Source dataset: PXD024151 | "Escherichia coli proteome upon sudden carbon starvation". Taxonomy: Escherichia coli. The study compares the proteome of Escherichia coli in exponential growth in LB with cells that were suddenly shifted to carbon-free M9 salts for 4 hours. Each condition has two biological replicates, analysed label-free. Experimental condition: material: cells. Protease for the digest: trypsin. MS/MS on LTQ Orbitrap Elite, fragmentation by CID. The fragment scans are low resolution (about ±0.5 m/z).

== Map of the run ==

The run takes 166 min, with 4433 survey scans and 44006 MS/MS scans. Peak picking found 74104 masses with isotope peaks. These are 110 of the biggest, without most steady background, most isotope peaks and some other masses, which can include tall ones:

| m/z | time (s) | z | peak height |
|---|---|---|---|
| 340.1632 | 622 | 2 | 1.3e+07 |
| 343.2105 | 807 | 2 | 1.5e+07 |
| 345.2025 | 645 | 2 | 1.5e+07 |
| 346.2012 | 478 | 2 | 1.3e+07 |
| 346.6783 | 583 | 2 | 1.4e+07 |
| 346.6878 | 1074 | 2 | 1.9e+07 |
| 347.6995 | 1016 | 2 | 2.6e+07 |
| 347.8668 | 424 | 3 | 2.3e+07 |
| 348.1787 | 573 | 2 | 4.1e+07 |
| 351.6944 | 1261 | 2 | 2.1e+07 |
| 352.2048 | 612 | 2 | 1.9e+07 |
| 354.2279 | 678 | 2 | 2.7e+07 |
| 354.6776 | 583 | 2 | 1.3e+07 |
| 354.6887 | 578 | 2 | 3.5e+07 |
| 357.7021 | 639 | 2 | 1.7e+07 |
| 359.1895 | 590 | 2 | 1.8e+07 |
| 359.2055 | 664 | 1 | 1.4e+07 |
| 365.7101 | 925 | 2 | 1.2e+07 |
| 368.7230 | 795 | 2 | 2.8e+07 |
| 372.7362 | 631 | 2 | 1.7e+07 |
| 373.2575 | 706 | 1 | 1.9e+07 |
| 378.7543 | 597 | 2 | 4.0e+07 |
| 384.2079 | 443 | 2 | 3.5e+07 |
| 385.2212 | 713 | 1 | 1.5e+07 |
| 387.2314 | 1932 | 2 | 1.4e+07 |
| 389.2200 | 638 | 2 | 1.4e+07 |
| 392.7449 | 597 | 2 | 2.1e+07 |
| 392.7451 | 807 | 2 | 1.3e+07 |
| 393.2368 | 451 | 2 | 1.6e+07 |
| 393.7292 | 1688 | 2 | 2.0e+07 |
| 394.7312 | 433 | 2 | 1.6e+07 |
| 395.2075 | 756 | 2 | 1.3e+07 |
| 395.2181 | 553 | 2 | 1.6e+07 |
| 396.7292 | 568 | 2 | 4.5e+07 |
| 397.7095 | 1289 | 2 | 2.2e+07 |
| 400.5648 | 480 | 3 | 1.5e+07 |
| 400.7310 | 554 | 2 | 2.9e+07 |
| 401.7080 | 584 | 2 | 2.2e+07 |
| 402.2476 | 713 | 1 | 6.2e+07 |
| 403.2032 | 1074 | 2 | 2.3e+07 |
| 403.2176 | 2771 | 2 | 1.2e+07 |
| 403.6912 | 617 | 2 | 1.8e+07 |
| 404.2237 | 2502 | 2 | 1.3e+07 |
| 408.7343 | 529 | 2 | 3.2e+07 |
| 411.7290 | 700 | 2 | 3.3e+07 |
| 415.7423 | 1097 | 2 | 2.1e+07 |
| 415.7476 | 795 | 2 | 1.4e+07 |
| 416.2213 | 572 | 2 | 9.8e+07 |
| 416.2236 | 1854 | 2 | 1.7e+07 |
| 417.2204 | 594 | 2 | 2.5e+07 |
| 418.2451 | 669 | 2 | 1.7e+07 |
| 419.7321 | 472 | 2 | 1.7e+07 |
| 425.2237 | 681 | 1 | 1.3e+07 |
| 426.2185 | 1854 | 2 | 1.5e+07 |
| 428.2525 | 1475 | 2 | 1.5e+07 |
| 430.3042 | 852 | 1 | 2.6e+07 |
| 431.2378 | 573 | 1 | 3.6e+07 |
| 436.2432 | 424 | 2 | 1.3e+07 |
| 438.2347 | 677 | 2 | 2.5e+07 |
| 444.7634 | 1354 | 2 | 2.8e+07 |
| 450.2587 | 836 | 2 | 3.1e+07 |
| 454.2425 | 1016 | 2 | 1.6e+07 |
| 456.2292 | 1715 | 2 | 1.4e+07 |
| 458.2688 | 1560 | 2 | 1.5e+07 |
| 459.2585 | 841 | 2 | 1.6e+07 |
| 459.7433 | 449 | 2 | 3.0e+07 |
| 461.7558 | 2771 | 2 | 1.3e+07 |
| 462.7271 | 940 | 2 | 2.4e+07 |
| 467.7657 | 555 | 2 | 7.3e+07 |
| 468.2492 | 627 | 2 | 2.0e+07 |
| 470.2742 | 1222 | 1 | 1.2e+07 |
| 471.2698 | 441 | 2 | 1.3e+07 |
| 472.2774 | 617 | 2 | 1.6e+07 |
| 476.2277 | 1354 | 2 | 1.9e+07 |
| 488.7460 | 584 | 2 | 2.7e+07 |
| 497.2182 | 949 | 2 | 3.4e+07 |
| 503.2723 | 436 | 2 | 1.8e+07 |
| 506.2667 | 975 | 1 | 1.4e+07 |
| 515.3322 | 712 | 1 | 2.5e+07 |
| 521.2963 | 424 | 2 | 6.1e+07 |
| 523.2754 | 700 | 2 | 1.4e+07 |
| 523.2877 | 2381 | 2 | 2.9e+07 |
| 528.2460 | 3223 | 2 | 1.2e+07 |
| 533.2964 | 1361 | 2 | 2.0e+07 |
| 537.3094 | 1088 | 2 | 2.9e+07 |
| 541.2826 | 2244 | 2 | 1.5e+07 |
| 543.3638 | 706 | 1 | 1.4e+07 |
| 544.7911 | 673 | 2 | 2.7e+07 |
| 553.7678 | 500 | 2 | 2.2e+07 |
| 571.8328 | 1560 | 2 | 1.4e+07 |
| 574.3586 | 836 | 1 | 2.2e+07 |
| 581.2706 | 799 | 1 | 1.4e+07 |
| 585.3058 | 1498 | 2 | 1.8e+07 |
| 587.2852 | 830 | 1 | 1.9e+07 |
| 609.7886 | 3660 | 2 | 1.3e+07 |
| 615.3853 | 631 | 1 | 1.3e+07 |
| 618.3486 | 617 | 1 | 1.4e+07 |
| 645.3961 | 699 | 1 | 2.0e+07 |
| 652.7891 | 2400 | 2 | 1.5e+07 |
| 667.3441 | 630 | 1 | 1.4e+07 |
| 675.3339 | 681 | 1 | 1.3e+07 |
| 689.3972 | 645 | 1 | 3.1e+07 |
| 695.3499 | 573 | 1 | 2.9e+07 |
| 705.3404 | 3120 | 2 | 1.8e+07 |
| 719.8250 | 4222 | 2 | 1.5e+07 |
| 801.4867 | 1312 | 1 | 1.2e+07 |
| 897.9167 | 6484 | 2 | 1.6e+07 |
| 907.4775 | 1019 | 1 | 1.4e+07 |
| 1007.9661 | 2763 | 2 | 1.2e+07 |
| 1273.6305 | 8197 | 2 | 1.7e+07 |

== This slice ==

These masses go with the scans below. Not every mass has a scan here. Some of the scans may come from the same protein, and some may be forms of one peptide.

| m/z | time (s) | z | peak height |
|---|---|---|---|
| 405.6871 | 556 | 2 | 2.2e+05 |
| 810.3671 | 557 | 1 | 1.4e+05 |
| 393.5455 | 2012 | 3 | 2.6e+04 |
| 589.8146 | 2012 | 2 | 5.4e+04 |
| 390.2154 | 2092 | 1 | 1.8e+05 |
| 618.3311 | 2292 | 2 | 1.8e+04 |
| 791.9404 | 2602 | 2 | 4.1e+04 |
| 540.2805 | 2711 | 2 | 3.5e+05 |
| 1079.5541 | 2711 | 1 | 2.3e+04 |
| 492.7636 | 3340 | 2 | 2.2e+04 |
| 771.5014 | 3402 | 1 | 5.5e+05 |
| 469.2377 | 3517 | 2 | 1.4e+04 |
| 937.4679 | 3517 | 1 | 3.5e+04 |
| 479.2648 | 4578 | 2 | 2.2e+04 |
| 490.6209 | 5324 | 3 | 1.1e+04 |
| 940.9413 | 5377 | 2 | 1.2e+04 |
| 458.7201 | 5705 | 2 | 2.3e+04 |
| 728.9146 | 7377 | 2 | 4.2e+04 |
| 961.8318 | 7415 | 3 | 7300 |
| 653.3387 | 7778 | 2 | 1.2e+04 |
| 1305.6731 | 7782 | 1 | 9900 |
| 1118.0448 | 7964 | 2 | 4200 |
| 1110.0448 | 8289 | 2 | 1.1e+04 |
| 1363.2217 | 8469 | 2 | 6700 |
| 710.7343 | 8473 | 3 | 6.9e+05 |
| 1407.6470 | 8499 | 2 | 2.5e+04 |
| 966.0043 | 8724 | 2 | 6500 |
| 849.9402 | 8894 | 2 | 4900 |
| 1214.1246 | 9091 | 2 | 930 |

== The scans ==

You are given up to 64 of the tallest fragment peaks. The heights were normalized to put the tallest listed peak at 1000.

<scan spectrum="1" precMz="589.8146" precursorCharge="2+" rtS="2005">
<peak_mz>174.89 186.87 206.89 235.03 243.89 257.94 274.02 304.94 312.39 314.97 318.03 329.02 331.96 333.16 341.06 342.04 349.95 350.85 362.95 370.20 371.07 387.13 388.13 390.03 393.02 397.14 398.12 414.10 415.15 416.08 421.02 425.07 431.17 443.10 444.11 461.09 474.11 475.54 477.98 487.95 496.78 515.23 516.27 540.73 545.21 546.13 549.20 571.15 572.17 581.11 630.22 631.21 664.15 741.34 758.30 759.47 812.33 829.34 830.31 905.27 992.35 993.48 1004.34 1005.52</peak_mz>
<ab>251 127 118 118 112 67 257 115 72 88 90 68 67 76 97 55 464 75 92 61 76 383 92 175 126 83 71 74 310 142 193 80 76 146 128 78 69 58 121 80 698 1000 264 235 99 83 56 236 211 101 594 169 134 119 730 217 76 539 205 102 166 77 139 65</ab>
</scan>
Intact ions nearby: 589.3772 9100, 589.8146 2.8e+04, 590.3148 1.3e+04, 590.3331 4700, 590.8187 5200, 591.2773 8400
Proposed sequence: GEYAQDKLVR [high]
Ions assigned:
* 174.89 = y1
* 274.02 = y2
* 387.13 = y3
* 515.23 = y4
* 630.22 = y5
* 758.30 = y6
* 829.34 = y7
* 415.15 = y7++
* 992.35 = y8
* 496.78 = y8++
* 186.87 = b2
* 349.95 = b3
* 421.02 = b4
* 549.20 = b5
* 664.15 = b6
* 905.27 = b8
* 1004.34 = b9
* 370.20 = y3-NH3
* 812.33 = y7-NH3
* 331.96 = b3-H2O
* 393.02 = a4
* 350.85 = b3 M+1
* 388.13 = y3 M+1
* 516.27 = y4 M+1
* 631.21 = y5 M+1
* 759.47 = y6 M+1
* 830.31 = y7 M+1
* 993.48 = y8 M+1
* 1005.52 = b9 M+1

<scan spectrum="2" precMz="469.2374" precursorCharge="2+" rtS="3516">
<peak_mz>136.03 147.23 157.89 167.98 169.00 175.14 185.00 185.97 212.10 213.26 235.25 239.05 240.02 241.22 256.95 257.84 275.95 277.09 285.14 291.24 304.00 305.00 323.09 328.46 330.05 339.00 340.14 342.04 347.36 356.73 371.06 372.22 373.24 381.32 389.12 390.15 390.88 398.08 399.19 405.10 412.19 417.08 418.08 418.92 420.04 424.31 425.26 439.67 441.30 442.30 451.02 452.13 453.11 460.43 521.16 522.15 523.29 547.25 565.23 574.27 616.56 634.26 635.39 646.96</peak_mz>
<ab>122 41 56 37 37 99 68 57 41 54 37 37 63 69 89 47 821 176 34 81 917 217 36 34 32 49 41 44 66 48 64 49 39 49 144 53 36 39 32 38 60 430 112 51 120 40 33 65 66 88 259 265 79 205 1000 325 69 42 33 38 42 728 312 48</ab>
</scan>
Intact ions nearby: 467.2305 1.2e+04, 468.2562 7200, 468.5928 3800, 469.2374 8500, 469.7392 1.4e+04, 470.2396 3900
Proposed sequence: [+26.0157]-NYITESGK [fairly high]
Ions assigned:
* 291.24 = y3
* 420.04 = y4
* 521.16 = y5
* 634.26 = y6
* 304.00 = b2
* 417.08 = b3
* 275.95 = a2
* 389.12 = a3
* 460.43 = parent-H2O++
* 136.03 = imm(Y)
* 418.08 = b3 M+1
* 522.15 = y5 M+1
* 635.39 = y6 M+1

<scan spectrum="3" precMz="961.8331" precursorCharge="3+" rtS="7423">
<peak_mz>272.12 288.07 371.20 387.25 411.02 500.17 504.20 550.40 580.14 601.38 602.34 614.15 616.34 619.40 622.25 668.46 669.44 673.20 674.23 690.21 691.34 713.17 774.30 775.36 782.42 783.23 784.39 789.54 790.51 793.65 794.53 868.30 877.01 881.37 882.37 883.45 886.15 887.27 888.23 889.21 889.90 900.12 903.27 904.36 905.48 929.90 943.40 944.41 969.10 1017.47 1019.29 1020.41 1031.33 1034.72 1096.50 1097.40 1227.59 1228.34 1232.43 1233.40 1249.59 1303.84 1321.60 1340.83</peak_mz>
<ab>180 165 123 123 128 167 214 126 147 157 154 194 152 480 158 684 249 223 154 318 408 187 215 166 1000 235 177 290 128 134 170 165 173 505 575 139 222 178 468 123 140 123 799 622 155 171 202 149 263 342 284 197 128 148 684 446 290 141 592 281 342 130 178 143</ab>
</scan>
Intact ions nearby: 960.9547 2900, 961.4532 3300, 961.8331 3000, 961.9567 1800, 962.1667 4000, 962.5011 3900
Proposed sequence: LQQDEVSDSERQQLMQSVNPALVLR [high]
Ions assigned:
* 288.07 = y2
* 387.25 = y3
* 500.17 = y4
* 668.46 = y6
* 782.42 = y7
* 881.37 = y8
* 1096.50 = y10
* 1227.59 = y11
* 1340.83 = y12
* 877.01 = y15++
* 1321.60 = y23++
* 614.15 = b5
* 713.17 = b6
* 1249.59 = b22++
* 669.44 = y6 M+1
* 783.23 = y7 M+1
* 1097.40 = y10 M+1

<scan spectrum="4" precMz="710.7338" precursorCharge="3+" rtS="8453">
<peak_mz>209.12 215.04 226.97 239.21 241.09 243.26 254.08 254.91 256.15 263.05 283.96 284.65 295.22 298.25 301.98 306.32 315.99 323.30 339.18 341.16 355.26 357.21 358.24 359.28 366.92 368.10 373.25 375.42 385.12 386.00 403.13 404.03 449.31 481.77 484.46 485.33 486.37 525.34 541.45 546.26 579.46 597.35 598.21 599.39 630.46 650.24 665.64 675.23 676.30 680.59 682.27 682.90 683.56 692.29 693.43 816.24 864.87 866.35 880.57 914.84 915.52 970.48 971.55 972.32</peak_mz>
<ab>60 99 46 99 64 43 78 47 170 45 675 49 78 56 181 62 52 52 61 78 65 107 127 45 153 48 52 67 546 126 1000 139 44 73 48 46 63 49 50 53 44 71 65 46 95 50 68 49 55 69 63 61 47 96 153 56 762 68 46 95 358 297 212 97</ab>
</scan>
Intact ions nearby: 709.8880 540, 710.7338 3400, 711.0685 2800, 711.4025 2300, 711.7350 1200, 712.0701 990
Proposed sequence: no peptide assigned

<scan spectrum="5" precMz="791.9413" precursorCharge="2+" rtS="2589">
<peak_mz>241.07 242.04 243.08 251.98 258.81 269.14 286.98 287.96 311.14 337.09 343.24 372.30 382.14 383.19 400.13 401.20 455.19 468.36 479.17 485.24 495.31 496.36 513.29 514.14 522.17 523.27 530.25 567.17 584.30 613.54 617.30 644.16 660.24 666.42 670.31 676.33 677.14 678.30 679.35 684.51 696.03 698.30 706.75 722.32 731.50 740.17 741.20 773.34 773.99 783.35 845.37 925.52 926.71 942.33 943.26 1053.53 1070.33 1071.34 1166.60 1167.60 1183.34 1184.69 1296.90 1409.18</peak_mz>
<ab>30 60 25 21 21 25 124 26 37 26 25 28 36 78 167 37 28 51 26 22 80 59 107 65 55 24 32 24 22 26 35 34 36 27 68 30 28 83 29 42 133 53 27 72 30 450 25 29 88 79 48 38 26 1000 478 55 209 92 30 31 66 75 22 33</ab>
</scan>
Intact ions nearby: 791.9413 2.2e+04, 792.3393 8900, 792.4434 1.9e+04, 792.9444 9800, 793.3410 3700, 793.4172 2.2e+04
Proposed sequence: NTALLKPNNSNQLR [high]
Ions assigned:
* 530.25 = y4
* 617.30 = y5
* 845.37 = y7
* 942.33 = y8
* 1070.33 = y9
* 286.98 = b3
* 400.13 = b4
* 513.29 = b5
* 1167.60 = b11
* 269.14 = b3-H2O
* 382.14 = b4-H2O
* 383.19 = b4-NH3
* 495.31 = b5-H2O
* 696.03 = b13-H2O++
* 485.24 = a5
* 401.20 = b4 M+1
* 943.26 = y8 M+1
* 1071.34 = y9 M+1

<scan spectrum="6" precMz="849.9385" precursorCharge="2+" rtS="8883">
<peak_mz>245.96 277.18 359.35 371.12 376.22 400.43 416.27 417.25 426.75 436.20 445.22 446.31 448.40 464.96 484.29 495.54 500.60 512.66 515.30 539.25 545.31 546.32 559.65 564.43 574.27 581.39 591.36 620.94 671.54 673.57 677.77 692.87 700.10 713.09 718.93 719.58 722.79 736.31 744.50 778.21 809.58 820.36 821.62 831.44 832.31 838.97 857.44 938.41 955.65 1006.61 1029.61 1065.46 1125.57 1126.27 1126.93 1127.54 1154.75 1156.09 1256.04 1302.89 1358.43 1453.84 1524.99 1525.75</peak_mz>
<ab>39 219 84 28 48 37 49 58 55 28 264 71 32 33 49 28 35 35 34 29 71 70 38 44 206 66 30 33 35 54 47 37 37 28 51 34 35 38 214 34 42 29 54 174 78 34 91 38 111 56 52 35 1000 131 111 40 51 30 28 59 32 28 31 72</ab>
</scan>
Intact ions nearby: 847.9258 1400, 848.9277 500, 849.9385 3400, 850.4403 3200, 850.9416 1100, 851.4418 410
Proposed sequence: [-17.0265]-QSVFEPGNIAQWIAR [high]
Ions assigned:
* 359.35 = y3
* 545.31 = y4
* 673.57 = y5
* 744.50 = y6
* 857.44 = y7
* 1125.57 = y10
* 445.22 = b4
* 574.27 = b5
* 955.65 = b9
* 1154.75 = b11
* 1453.84 = b13
* 938.41 = b9-NH3
* 417.25 = a4
* 446.31 = b4 M+1

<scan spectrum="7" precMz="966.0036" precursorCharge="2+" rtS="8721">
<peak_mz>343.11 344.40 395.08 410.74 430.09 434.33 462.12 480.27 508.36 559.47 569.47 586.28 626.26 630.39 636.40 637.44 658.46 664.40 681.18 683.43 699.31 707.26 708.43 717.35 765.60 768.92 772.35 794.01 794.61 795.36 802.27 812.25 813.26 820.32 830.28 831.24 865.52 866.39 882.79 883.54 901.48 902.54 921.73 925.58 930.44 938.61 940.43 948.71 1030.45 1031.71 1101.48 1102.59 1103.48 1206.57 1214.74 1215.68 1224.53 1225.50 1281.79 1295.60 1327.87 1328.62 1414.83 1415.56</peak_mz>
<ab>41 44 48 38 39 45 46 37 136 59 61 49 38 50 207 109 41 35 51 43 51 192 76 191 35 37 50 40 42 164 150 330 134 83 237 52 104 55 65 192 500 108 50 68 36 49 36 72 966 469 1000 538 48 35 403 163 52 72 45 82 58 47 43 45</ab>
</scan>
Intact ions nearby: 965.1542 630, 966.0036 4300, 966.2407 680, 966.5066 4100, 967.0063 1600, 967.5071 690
Proposed sequence: GGEADSSLIAPLLAGAFADR [high]
Ions assigned:
* 508.36 = y4
* 636.40 = y6
* 707.26 = y7
* 820.32 = y8
* 1030.45 = y10
* 1101.48 = y11
* 1214.74 = y12
* 1327.87 = y13
* 664.40 = y13++
* 1414.83 = y14
* 430.09 = b5
* 717.35 = b8
* 830.28 = b9
* 901.48 = b10
* 1224.53 = b13
* 1295.60 = b14
* 343.11 = y3-H2O
* 586.28 = b7-H2O
* 699.31 = b8-H2O
* 812.25 = b9-H2O
* 883.54 = b10-H2O
* 1206.57 = b13-H2O
* 802.27 = a9 or y8-H2O
* 637.44 = y6 M+1
* 708.43 = y7 M+1
* 813.26 = b9-H2O M+1
* 831.24 = b9 M+1
* 902.54 = b10 M+1
* 1102.59 = y11 M+1
* 1215.68 = y12 M+1

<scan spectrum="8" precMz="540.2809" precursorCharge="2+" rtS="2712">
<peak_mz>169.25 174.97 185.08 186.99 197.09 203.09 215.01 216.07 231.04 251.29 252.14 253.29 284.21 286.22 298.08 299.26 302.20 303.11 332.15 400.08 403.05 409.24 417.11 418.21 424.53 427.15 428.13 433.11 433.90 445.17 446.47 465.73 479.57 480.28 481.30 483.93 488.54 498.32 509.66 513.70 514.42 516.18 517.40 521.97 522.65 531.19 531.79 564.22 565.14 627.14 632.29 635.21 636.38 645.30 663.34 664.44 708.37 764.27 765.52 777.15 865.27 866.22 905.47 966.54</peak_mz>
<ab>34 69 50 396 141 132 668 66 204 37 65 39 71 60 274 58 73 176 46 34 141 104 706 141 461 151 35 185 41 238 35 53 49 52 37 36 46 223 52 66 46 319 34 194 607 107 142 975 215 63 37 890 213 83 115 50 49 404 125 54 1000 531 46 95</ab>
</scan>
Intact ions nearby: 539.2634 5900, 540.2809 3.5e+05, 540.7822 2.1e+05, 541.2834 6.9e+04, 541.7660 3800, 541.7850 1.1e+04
Proposed sequence: ITTEAFNQR [high]
Ions assigned:
* 174.97 = y1
* 303.11 = y2
* 417.11 = y3
* 564.22 = y4
* 635.21 = y5
* 764.27 = y6
* 865.27 = y7
* 433.11 = y7++
* 966.54 = y8
* 215.01 = b2
* 445.17 = b4
* 516.18 = b5
* 663.34 = b6
* 777.15 = b7
* 905.47 = b8
* 400.08 = y3-NH3
* 197.09 = b2-H2O
* 298.08 = b3-H2O
* 427.15 = b4-H2O
* 645.30 = b6-H2O
* 186.99 = a2
* 531.19 = parent-H2O++
* 418.21 = y3 M+1
* 428.13 = b4-H2O M+1
* 565.14 = y4 M+1
* 636.38 = y5 M+1
* 664.44 = b6 M+1
* 866.22 = y7 M+1

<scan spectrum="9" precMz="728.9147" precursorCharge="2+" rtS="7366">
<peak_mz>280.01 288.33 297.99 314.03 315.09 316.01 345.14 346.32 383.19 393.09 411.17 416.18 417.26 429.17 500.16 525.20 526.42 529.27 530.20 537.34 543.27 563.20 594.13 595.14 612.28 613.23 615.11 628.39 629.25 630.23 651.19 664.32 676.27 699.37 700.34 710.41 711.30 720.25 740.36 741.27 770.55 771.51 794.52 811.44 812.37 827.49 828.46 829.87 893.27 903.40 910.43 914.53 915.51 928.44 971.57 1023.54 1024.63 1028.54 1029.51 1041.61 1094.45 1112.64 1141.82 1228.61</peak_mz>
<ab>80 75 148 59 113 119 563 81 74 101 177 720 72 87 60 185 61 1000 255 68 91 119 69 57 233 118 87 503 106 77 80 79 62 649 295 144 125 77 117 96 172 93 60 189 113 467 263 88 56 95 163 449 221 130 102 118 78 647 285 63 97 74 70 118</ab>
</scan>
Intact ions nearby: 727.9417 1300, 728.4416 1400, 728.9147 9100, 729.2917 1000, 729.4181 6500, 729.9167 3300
Proposed sequence: EVSLNSGAAVLAGLR [high]
Ions assigned:
* 345.14 = y3
* 416.18 = y4
* 529.27 = y5
* 628.39 = y6
* 699.37 = y7
* 770.55 = y8
* 827.49 = y9
* 914.53 = y10
* 1028.54 = y11
* 1228.61 = y13
* 664.32 = y14++
* 316.01 = b3
* 429.17 = b4
* 543.27 = b5
* 630.23 = b6
* 928.44 = b10
* 1041.61 = b11
* 1112.64 = b12
* 411.17 = b4-H2O
* 525.20 = b5-H2O
* 612.28 = b6-H2O
* 740.36 = b8-H2O
* 811.44 = b9-H2O
* 910.43 = b10-H2O
* 1023.54 = b11-H2O
* 1094.45 = b12-H2O
* 417.26 = y4 M+1
* 530.20 = y5 M+1
* 629.25 = y6 M+1
* 700.34 = y7 M+1
* 771.51 = y8 M+1
* 828.46 = y9 M+1
* 915.51 = y10 M+1
* 1029.51 = y11 M+1

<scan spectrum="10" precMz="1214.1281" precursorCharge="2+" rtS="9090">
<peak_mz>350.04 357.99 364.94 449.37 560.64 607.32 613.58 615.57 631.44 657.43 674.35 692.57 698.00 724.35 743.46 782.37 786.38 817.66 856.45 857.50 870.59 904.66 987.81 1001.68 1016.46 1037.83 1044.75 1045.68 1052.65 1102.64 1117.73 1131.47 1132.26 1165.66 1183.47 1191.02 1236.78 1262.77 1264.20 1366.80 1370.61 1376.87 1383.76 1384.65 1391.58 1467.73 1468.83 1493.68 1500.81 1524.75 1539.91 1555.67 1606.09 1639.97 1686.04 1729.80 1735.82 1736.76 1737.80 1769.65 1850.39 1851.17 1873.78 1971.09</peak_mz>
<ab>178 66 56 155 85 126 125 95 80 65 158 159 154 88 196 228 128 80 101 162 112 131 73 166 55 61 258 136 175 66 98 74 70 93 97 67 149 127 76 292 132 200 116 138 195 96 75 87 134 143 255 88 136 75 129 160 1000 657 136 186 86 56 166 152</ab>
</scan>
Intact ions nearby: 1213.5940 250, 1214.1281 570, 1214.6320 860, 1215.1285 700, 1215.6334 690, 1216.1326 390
Proposed sequence: TISYNLPVYNAFGMIEQEIPK [fairly high]
Ions assigned:
* 743.46 = y6
* 856.45 = y7
* 987.81 = y8
* 1044.75 = y9
* 1262.77 = y11
* 1376.87 = y12
* 1539.91 = y13
* 1735.82 = y15
* 692.57 = b6
* 1165.66 = b10
* 1236.78 = b11
* 1383.76 = b12
* 674.35 = b6-H2O
* 870.59 = b8-H2O
* 1366.80 = b12-NH3
* 1045.68 = y9 M+1
* 1736.76 = y15 M+1

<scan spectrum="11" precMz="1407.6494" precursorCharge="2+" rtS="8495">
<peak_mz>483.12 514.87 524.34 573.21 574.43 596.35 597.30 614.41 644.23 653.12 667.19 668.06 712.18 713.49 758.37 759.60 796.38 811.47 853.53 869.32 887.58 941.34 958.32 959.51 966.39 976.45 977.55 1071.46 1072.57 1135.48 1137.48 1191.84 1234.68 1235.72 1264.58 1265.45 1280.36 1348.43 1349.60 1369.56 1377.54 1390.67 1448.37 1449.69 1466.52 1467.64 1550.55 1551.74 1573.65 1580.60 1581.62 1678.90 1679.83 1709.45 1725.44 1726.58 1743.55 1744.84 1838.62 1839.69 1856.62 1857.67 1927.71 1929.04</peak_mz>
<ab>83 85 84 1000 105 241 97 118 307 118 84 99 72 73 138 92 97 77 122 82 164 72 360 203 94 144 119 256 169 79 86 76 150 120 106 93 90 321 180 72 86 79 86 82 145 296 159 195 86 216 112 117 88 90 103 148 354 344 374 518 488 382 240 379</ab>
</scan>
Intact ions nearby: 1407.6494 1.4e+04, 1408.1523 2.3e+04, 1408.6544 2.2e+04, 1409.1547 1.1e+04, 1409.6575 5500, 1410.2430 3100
Proposed sequence: AENISVAQYC[+57.0215]QMANYLAENAPLQES [high]
Ions assigned:
* 573.21 = y5
* 644.23 = y6
* 758.37 = y7
* 958.32 = y9
* 1071.46 = y10
* 1348.43 = y12
* 1550.55 = y14
* 1838.62 = y16
* 976.45 = b9
* 1264.58 = b11
* 1466.52 = b13
* 1580.60 = b14
* 1743.55 = b15
* 1856.62 = b16
* 1927.71 = b17
* 869.32 = y8-H2O
* 941.34 = y9-NH3
* 667.19 = b7-H2O
* 668.06 = b7-NH3
* 796.38 = b8-NH3
* 1377.54 = b12-H2O
* 1726.58 = b15-NH3
* 1839.69 = b16-NH3
* 959.51 = y9 M+1
* 1072.57 = y10 M+1
* 1265.45 = b11 M+1
* 1349.60 = y12 M+1
* 1581.62 = b14 M+1
* 1857.67 = b16 M+1

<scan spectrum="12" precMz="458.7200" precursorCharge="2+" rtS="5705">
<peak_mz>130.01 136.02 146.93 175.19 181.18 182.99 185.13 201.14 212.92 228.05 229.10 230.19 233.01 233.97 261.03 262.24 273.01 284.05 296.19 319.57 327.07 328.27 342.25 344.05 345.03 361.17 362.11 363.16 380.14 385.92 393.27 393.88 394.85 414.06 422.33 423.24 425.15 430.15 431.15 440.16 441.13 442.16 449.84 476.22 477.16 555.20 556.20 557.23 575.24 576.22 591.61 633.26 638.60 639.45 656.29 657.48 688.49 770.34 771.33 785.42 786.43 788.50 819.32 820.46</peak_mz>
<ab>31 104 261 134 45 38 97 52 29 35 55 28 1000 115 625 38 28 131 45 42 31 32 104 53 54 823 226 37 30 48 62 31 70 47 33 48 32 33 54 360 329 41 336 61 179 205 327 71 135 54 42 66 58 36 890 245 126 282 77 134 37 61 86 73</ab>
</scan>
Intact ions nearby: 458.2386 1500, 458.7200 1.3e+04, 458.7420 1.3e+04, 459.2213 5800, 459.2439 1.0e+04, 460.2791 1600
Proposed sequence: PYTDRHQ [high]
Ions assigned:
* 146.93 = y1
* 284.05 = y2
* 440.16 = y3
* 555.20 = y4
* 656.29 = y5
* 819.32 = y6
* 261.03 = b2
* 362.11 = b3
* 477.16 = b4
* 633.26 = b5
* 770.34 = b6
* 130.01 = y1-NH3
* 423.24 = y3-NH3
* 344.05 = b3-H2O
* 233.01 = a2
* 449.84 = parent-H2O++
* 136.02 = imm(Y)
* 363.16 = b3 M+1
* 657.48 = y5 M+1
* 771.33 = b6 M+1

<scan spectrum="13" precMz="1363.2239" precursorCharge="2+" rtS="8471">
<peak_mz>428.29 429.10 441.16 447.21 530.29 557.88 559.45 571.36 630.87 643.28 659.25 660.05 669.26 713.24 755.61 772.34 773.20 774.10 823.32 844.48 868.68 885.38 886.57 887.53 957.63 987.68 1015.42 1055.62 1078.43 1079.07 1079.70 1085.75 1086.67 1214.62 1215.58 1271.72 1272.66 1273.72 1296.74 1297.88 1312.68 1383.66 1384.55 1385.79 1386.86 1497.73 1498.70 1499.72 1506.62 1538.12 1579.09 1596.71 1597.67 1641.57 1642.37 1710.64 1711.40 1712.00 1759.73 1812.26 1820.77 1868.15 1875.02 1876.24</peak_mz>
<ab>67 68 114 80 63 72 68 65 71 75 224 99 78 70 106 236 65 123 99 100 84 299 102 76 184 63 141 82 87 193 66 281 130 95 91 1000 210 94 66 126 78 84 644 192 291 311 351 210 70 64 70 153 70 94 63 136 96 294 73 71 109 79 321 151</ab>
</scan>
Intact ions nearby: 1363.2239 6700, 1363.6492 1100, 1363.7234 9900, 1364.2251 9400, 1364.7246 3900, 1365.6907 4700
Proposed sequence: [-17.0265]-QTDLEPGKYNVILGEQLASQLGVNR [high]
Ions assigned:
* 844.48 = y8
* 957.63 = y9
* 1085.75 = y10
* 1214.62 = y11
* 1271.72 = y12
* 1384.55 = y13
* 1497.73 = y14
* 1596.71 = y15
* 1079.07 = y20++
* 441.16 = b4
* 1015.42 = b9
* 428.29 = y4-NH3
* 669.26 = y6-NH3
* 1086.67 = y10 M+1
* 1215.58 = y11 M+1
* 1272.66 = y12 M+1
* 1498.70 = y14 M+1
* 1597.67 = y15 M+1

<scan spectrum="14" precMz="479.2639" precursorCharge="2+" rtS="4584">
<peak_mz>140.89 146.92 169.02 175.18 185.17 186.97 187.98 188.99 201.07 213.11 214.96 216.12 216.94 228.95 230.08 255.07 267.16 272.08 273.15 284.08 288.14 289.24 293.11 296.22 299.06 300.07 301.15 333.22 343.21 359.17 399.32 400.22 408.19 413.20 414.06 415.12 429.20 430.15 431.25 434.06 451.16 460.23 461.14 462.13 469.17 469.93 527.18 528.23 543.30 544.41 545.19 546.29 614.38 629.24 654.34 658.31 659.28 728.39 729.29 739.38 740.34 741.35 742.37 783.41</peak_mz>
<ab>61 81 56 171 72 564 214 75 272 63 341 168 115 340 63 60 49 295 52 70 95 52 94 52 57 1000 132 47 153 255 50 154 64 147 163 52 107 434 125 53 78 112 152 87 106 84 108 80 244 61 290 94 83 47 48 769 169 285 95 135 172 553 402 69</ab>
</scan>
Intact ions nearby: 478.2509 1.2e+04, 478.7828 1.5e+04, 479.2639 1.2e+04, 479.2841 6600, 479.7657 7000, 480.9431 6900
Proposed sequence: LWIDSPAR [high]
Ions assigned:
* 175.18 = y1
* 343.21 = y3
* 430.15 = y4
* 545.19 = y5
* 658.31 = y6
* 300.07 = b2
* 413.20 = b3
* 783.41 = b7
* 527.18 = y5-H2O
* 272.08 = a2
* 431.25 = y4 M+1
* 546.29 = y5 M+1
* 659.28 = y6 M+1

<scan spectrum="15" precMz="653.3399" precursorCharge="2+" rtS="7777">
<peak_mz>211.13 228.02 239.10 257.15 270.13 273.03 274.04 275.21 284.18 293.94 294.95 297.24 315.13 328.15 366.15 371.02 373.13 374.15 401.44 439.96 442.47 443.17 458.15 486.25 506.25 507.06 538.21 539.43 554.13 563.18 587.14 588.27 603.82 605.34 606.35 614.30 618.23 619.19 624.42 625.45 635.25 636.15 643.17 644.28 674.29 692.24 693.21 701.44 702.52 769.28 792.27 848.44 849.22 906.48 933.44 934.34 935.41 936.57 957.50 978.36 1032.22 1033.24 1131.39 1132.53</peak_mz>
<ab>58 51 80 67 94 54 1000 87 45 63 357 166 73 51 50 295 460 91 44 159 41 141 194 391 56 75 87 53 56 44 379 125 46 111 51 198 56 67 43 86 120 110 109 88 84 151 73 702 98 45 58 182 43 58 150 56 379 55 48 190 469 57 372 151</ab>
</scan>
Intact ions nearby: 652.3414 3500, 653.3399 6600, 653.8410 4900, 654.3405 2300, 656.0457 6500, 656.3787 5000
Proposed sequence: [-17.0265]-QAGMSFSQLVVR [high]
Ions assigned:
* 274.04 = y2
* 373.13 = y3
* 486.25 = y4
* 614.30 = y5
* 701.44 = y6
* 848.44 = y7
* 935.41 = y8
* 371.02 = b4
* 458.15 = b5
* 605.34 = b6
* 692.24 = b7
* 933.44 = b9
* 1032.22 = b10
* 1131.39 = b11
* 257.15 = y2-NH3
* 439.96 = b5-H2O
* 587.14 = b6-H2O
* 674.29 = b7-H2O
* 792.27 = a8
* 374.15 = y3 M+1
* 588.27 = b6-H2O M+1
* 606.35 = b6 M+1
* 693.21 = b7 M+1
* 702.52 = y6 M+1
* 934.34 = b9 M+1
* 936.57 = y8 M+1
* 1033.24 = b10 M+1
* 1132.53 = b11 M+1

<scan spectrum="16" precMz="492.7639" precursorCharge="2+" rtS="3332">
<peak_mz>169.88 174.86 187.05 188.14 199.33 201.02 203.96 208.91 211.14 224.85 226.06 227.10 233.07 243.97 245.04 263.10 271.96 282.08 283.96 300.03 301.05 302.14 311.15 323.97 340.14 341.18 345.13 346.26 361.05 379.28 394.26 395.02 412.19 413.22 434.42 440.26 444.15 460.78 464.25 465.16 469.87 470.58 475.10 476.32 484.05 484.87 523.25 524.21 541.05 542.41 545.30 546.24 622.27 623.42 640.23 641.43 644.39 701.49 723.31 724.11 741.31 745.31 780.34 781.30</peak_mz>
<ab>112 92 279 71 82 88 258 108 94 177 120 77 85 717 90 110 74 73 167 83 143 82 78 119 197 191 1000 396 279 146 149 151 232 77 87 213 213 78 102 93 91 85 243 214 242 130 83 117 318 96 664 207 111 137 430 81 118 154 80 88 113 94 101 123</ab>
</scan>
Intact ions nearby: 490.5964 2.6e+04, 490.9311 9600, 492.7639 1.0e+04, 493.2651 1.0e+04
Proposed sequence: WN[-17.0265]GVTVTPK [medium]
Ions assigned:
* 243.97 = y2
* 345.13 = y3
* 444.15 = y4
* 545.30 = y5
* 644.39 = y6
* 701.49 = y7
* 283.96 = b2
* 440.26 = b4
* 541.05 = b5
* 640.23 = b6
* 741.31 = b7
* 323.97 = b3-NH3
* 523.25 = b5-H2O
* 524.21 = b5-NH3
* 622.27 = b6-H2O
* 723.31 = b7-H2O
* 546.24 = y5 M+1
* 641.43 = b6 M+1

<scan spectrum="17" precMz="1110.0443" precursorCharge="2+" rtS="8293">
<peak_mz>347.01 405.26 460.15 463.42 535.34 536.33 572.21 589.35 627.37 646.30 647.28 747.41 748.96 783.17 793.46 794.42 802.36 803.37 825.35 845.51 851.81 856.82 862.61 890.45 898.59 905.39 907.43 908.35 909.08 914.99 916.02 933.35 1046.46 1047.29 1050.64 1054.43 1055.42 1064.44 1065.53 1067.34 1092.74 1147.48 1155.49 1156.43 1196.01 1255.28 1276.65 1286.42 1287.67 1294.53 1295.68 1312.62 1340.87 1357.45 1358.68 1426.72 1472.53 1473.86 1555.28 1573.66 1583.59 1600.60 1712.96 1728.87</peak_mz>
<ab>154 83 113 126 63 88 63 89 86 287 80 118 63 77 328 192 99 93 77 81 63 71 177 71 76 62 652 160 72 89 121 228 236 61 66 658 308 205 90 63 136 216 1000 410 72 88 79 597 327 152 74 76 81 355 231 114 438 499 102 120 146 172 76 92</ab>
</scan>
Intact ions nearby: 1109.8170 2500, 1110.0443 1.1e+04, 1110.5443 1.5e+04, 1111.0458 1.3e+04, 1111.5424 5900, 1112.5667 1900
Proposed sequence: LTIYQQDAMTFNFGELAEK [high]
Ions assigned:
* 347.01 = y3
* 460.15 = y4
* 589.35 = y5
* 646.30 = y6
* 793.46 = y7
* 907.43 = y8
* 1054.43 = y9
* 1155.49 = y10
* 1286.42 = y11
* 1357.45 = y12
* 1472.53 = y13
* 1600.60 = y14
* 1728.87 = y15
* 747.41 = b6
* 933.35 = b8
* 1064.44 = b9
* 1312.62 = b11
* 1426.72 = b12
* 1573.66 = b13
* 572.21 = y5-NH3
* 890.45 = y8-NH3
* 1583.59 = y14-NH3
* 845.51 = b7-NH3
* 1046.46 = b9-H2O
* 1147.48 = b10-H2O
* 1294.53 = b11-H2O
* 905.39 = a8
* 647.28 = y6 M+1
* 794.42 = y7 M+1
* 908.35 = y8 M+1
* 1055.42 = y9 M+1
* 1065.53 = b9 M+1
* 1156.43 = y10 M+1
* 1295.68 = b11-H2O M+1

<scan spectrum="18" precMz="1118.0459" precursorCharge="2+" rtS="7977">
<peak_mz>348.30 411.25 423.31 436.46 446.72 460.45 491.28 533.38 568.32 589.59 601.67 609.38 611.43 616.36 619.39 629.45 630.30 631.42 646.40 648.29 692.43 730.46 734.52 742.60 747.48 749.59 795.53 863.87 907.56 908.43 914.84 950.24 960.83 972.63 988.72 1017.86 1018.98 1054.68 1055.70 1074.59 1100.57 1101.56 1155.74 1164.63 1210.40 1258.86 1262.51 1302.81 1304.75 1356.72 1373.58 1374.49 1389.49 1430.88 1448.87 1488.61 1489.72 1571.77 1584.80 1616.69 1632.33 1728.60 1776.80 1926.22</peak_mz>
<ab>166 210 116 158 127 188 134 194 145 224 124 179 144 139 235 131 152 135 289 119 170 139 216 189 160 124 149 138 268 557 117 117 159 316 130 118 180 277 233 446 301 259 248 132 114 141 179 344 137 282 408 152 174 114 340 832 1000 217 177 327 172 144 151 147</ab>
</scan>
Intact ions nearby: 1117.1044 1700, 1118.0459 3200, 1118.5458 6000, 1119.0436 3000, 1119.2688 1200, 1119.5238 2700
Compared with scan 17, this peptide measures about 16.00 Da heavier. Shared peaks include scan 17's b6, y4, y5, y6, y8, y9 and y10. Shifted by that mass: that scan's y11 to 1302.81, y12 to 1373.58, y13 to 1488.61, y14 to 1616.69.
Proposed sequence: LTIYQQDAM[+15.9949]TFNFGELAEK [high]
Ions assigned:
* 460.45 = y4
* 589.59 = y5
* 646.40 = y6
* 907.56 = y8
* 1054.68 = y9
* 1155.74 = y10
* 1302.81 = y11
* 1373.58 = y12
* 1488.61 = y13
* 1616.69 = y14
* 491.28 = b4
* 619.39 = b5
* 747.48 = b6
* 629.45 = y6-NH3
* 1356.72 = y12-NH3
* 730.46 = b6-NH3
* 1164.63 = b10-NH3
* 1571.77 = b13-H2O
* 1055.70 = y9 M+1
* 1374.49 = y12 M+1

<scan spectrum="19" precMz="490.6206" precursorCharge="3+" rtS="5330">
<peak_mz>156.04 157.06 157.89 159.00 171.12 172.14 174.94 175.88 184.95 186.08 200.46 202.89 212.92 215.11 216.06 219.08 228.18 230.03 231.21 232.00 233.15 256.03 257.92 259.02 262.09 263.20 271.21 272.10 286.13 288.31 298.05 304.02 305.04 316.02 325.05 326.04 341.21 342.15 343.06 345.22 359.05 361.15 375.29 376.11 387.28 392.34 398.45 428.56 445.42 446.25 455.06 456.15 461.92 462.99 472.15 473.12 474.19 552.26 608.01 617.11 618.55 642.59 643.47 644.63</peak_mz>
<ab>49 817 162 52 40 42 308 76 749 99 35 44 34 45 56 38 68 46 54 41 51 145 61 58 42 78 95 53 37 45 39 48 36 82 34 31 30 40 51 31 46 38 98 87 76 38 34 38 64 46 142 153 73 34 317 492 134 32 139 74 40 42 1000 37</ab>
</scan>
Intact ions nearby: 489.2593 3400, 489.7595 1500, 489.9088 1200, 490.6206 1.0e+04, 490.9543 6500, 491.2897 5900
Proposed sequence: no reliable match

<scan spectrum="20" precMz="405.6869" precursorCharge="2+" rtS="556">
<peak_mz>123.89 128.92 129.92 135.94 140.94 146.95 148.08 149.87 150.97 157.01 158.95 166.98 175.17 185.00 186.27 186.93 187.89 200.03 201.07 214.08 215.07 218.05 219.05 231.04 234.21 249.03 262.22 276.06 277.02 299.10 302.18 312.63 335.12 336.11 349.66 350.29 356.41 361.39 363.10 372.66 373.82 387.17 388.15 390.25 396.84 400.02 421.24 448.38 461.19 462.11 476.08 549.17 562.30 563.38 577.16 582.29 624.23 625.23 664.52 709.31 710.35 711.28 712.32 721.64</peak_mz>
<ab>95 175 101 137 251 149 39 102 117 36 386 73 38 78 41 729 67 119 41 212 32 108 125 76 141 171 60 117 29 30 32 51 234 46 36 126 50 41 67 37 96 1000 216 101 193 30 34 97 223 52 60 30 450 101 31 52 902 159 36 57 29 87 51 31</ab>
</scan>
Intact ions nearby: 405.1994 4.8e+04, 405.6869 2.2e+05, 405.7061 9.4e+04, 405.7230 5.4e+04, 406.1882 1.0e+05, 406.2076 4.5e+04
Against scan 1, this peptide measures about 368.26 Da lighter. Recurring here: scan 1's b2, b3, b4 and b5. Moved by the same mass: that scan's y4 to 146.95 (y1 here), y5 to 262.22 (y2 here), y6 to 390.25 (y3 here), y7 to 461.19 (y4 here), y8 to 624.23 (y5 here).
Proposed sequence: GEYAQDK [high]
Ions assigned:
* 146.95 = y1
* 262.22 = y2
* 390.25 = y3
* 461.19 = y4
* 624.23 = y5
* 186.93 = b2
* 350.29 = b3
* 421.24 = b4
* 549.17 = b5
* 158.95 = a2
* 396.84 = parent-H2O++
* 135.94 = imm(Y)
* 462.11 = y4 M+1
* 625.23 = y5 M+1

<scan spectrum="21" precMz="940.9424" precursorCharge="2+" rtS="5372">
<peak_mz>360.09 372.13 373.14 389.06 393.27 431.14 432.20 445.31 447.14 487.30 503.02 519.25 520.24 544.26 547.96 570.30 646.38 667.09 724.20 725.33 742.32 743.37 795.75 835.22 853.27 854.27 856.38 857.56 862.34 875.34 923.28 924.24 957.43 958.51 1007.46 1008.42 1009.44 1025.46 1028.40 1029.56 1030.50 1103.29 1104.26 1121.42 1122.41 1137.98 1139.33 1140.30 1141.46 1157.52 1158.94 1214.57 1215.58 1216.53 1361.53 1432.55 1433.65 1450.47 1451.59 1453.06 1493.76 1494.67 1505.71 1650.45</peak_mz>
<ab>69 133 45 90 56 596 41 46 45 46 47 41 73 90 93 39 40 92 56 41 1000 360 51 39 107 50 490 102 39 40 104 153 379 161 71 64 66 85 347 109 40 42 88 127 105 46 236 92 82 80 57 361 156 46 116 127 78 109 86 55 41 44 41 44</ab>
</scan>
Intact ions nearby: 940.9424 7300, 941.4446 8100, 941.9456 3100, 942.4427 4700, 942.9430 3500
Proposed sequence: MQEMFGEATNPTIAQGR [high]
Ions assigned:
* 360.09 = y3
* 431.14 = y4
* 544.26 = y5
* 742.32 = y7
* 856.38 = y8
* 957.43 = y9
* 1028.40 = y10
* 1157.52 = y11
* 1214.57 = y12
* 1361.53 = y13
* 875.34 = y16++
* 389.06 = b3
* 520.24 = b4
* 667.09 = b5
* 724.20 = b6
* 853.27 = b7
* 924.24 = b8
* 1025.46 = b9
* 1139.33 = b10
* 1450.47 = b13
* 372.13 = b3-NH3
* 503.02 = b4-NH3
* 835.22 = b7-H2O
* 1007.46 = b9-H2O
* 1121.42 = b10-H2O
* 1432.55 = b13-H2O
* 373.14 = b3-NH3 M+1
* 432.20 = y4 M+1
* 743.37 = y7 M+1
* 854.27 = b7 M+1
* 857.56 = y8 M+1
* 958.51 = y9 M+1
* 1029.56 = y10 M+1
* 1122.41 = b10-H2O M+1
* 1140.30 = b10 M+1
* 1215.58 = y12 M+1
* 1451.59 = b13 M+1

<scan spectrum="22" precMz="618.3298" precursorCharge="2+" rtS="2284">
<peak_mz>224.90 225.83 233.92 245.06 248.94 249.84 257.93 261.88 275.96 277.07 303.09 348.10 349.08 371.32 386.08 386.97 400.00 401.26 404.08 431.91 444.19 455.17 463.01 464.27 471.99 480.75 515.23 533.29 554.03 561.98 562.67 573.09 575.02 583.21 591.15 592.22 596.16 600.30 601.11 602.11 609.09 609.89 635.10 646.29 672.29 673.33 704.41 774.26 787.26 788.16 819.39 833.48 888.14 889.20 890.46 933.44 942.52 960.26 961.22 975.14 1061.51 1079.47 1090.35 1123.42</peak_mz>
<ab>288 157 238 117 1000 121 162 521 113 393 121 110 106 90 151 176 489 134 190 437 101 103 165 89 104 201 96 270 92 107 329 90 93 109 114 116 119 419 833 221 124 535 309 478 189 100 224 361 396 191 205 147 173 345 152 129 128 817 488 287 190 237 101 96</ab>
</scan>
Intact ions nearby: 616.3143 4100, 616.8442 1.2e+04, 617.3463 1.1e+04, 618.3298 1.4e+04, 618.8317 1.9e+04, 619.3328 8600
Compared with scan 8, the neutral mass is about 156.10 Da heavier. Recurring here: scan 8's y2 and y5. Moved by the same mass: that scan's b2 to 371.32 (b3 here), b4 to 601.11 (b5 here), b5 to 672.29 (b6 here), b6 to 819.39 (b7 here), b7 to 933.44 (b8 here).
Proposed sequence: RITTEAFNQR [high]
Ions assigned:
* 303.09 = y2
* 635.10 = y5
* 1079.47 = y9
* 371.32 = b3
* 471.99 = b4
* 601.11 = b5
* 672.29 = b6
* 819.39 = b7
* 933.44 = b8
* 1061.51 = b9
* 455.17 = b4-NH3
* 583.21 = b5-H2O
* 444.19 = a4
* 609.09 = parent-H2O++
* 602.11 = b5 M+1
* 673.33 = b6 M+1

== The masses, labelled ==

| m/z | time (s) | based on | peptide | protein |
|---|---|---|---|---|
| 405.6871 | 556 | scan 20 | GEYAQDK | rfbC |
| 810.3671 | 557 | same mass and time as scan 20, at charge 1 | GEYAQDK | rfbC |
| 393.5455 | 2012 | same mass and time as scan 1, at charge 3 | GEYAQDKLVR | rfbC |
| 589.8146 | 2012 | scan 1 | GEYAQDKLVR | rfbC |
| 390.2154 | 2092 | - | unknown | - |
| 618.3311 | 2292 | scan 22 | RITTEAFNQR | rsmA |
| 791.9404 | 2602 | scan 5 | NTALLKPNNSNQLR | waaO |
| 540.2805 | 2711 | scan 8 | ITTEAFNQR | rsmA |
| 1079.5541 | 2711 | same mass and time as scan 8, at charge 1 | ITTEAFNQR | rsmA |
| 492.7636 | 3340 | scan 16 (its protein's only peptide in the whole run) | WN[-17.0265]GVTVTPK (uncertain) | ygiW, if the peptide is right (rests on one peptide) |
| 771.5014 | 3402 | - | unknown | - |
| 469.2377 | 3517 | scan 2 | [+26.0157]-NYITESGK | rpsR |
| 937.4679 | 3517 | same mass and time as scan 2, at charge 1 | [+26.0157]-NYITESGK | rpsR |
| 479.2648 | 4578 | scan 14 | LWIDSPAR | gstB |
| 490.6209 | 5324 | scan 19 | unknown | - |
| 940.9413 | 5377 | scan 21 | MQEMFGEATNPTIAQGR | hrpB |
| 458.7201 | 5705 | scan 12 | PYTDRHQ | rpsR |
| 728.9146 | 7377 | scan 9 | EVSLNSGAAVLAGLR | ddlB |
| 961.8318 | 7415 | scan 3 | LQQDEVSDSERQQLMQSVNPALVLR | selO (or a close relative) |
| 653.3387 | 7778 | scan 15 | [-17.0265]-QAGMSFSQLVVR | ddlB |
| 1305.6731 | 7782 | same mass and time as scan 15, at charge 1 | [-17.0265]-QAGMSFSQLVVR | ddlB |
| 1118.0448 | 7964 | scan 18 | LTIYQQDAM[+15.9949]TFNFGELAEK | rsmA |
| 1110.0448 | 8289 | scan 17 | LTIYQQDAMTFNFGELAEK | rsmA |
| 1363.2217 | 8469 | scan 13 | [-17.0265]-QTDLEPGKYNVILGEQLASQLGVNR | lolC |
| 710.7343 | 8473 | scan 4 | unknown | - |
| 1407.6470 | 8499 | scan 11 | AENISVAQYC[+57.0215]QMANYLAENAPLQES | rsmA |
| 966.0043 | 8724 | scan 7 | GGEADSSLIAPLLAGAFADR | hrpB |
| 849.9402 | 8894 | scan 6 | [-17.0265]-QSVFEPGNIAQWIAR | mutL |
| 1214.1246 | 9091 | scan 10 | TISYNLPVYNAFGMIEQEIPK | cbpA |

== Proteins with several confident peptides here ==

- Scans 1 and 20: 2 peptides of dTDP-4-dehydrorhamnose 3,5-epimerase (rfbC, P37745). These scans cover residues 66-75 of its 185 residues.
- Scans 2 and 12: 2 peptides of Small ribosomal subunit protein bS18 (rpsR, P0A7T9). These scans cover residues 31-38 and 69-75 of its 75 residues.
- Scans 7 and 21: 2 peptides of ATP-dependent RNA helicase HrpB (hrpB, P37024). These scans cover residues 480-499 and 731-747 of its 809 residues.
- Scans 8, 11, 17, 18 and 22: 4 peptides of Ribosomal RNA small subunit methyltransferase A (rsmA, P06992). These scans cover residues 85-103, 212-221 and 249-273 of its 273 residues.
- Scans 9 and 15: 2 peptides of D-alanine--D-alanine ligase B (ddlB, Q8X9Y6). These scans cover residues 17-31 and 289-300 of its 306 residues.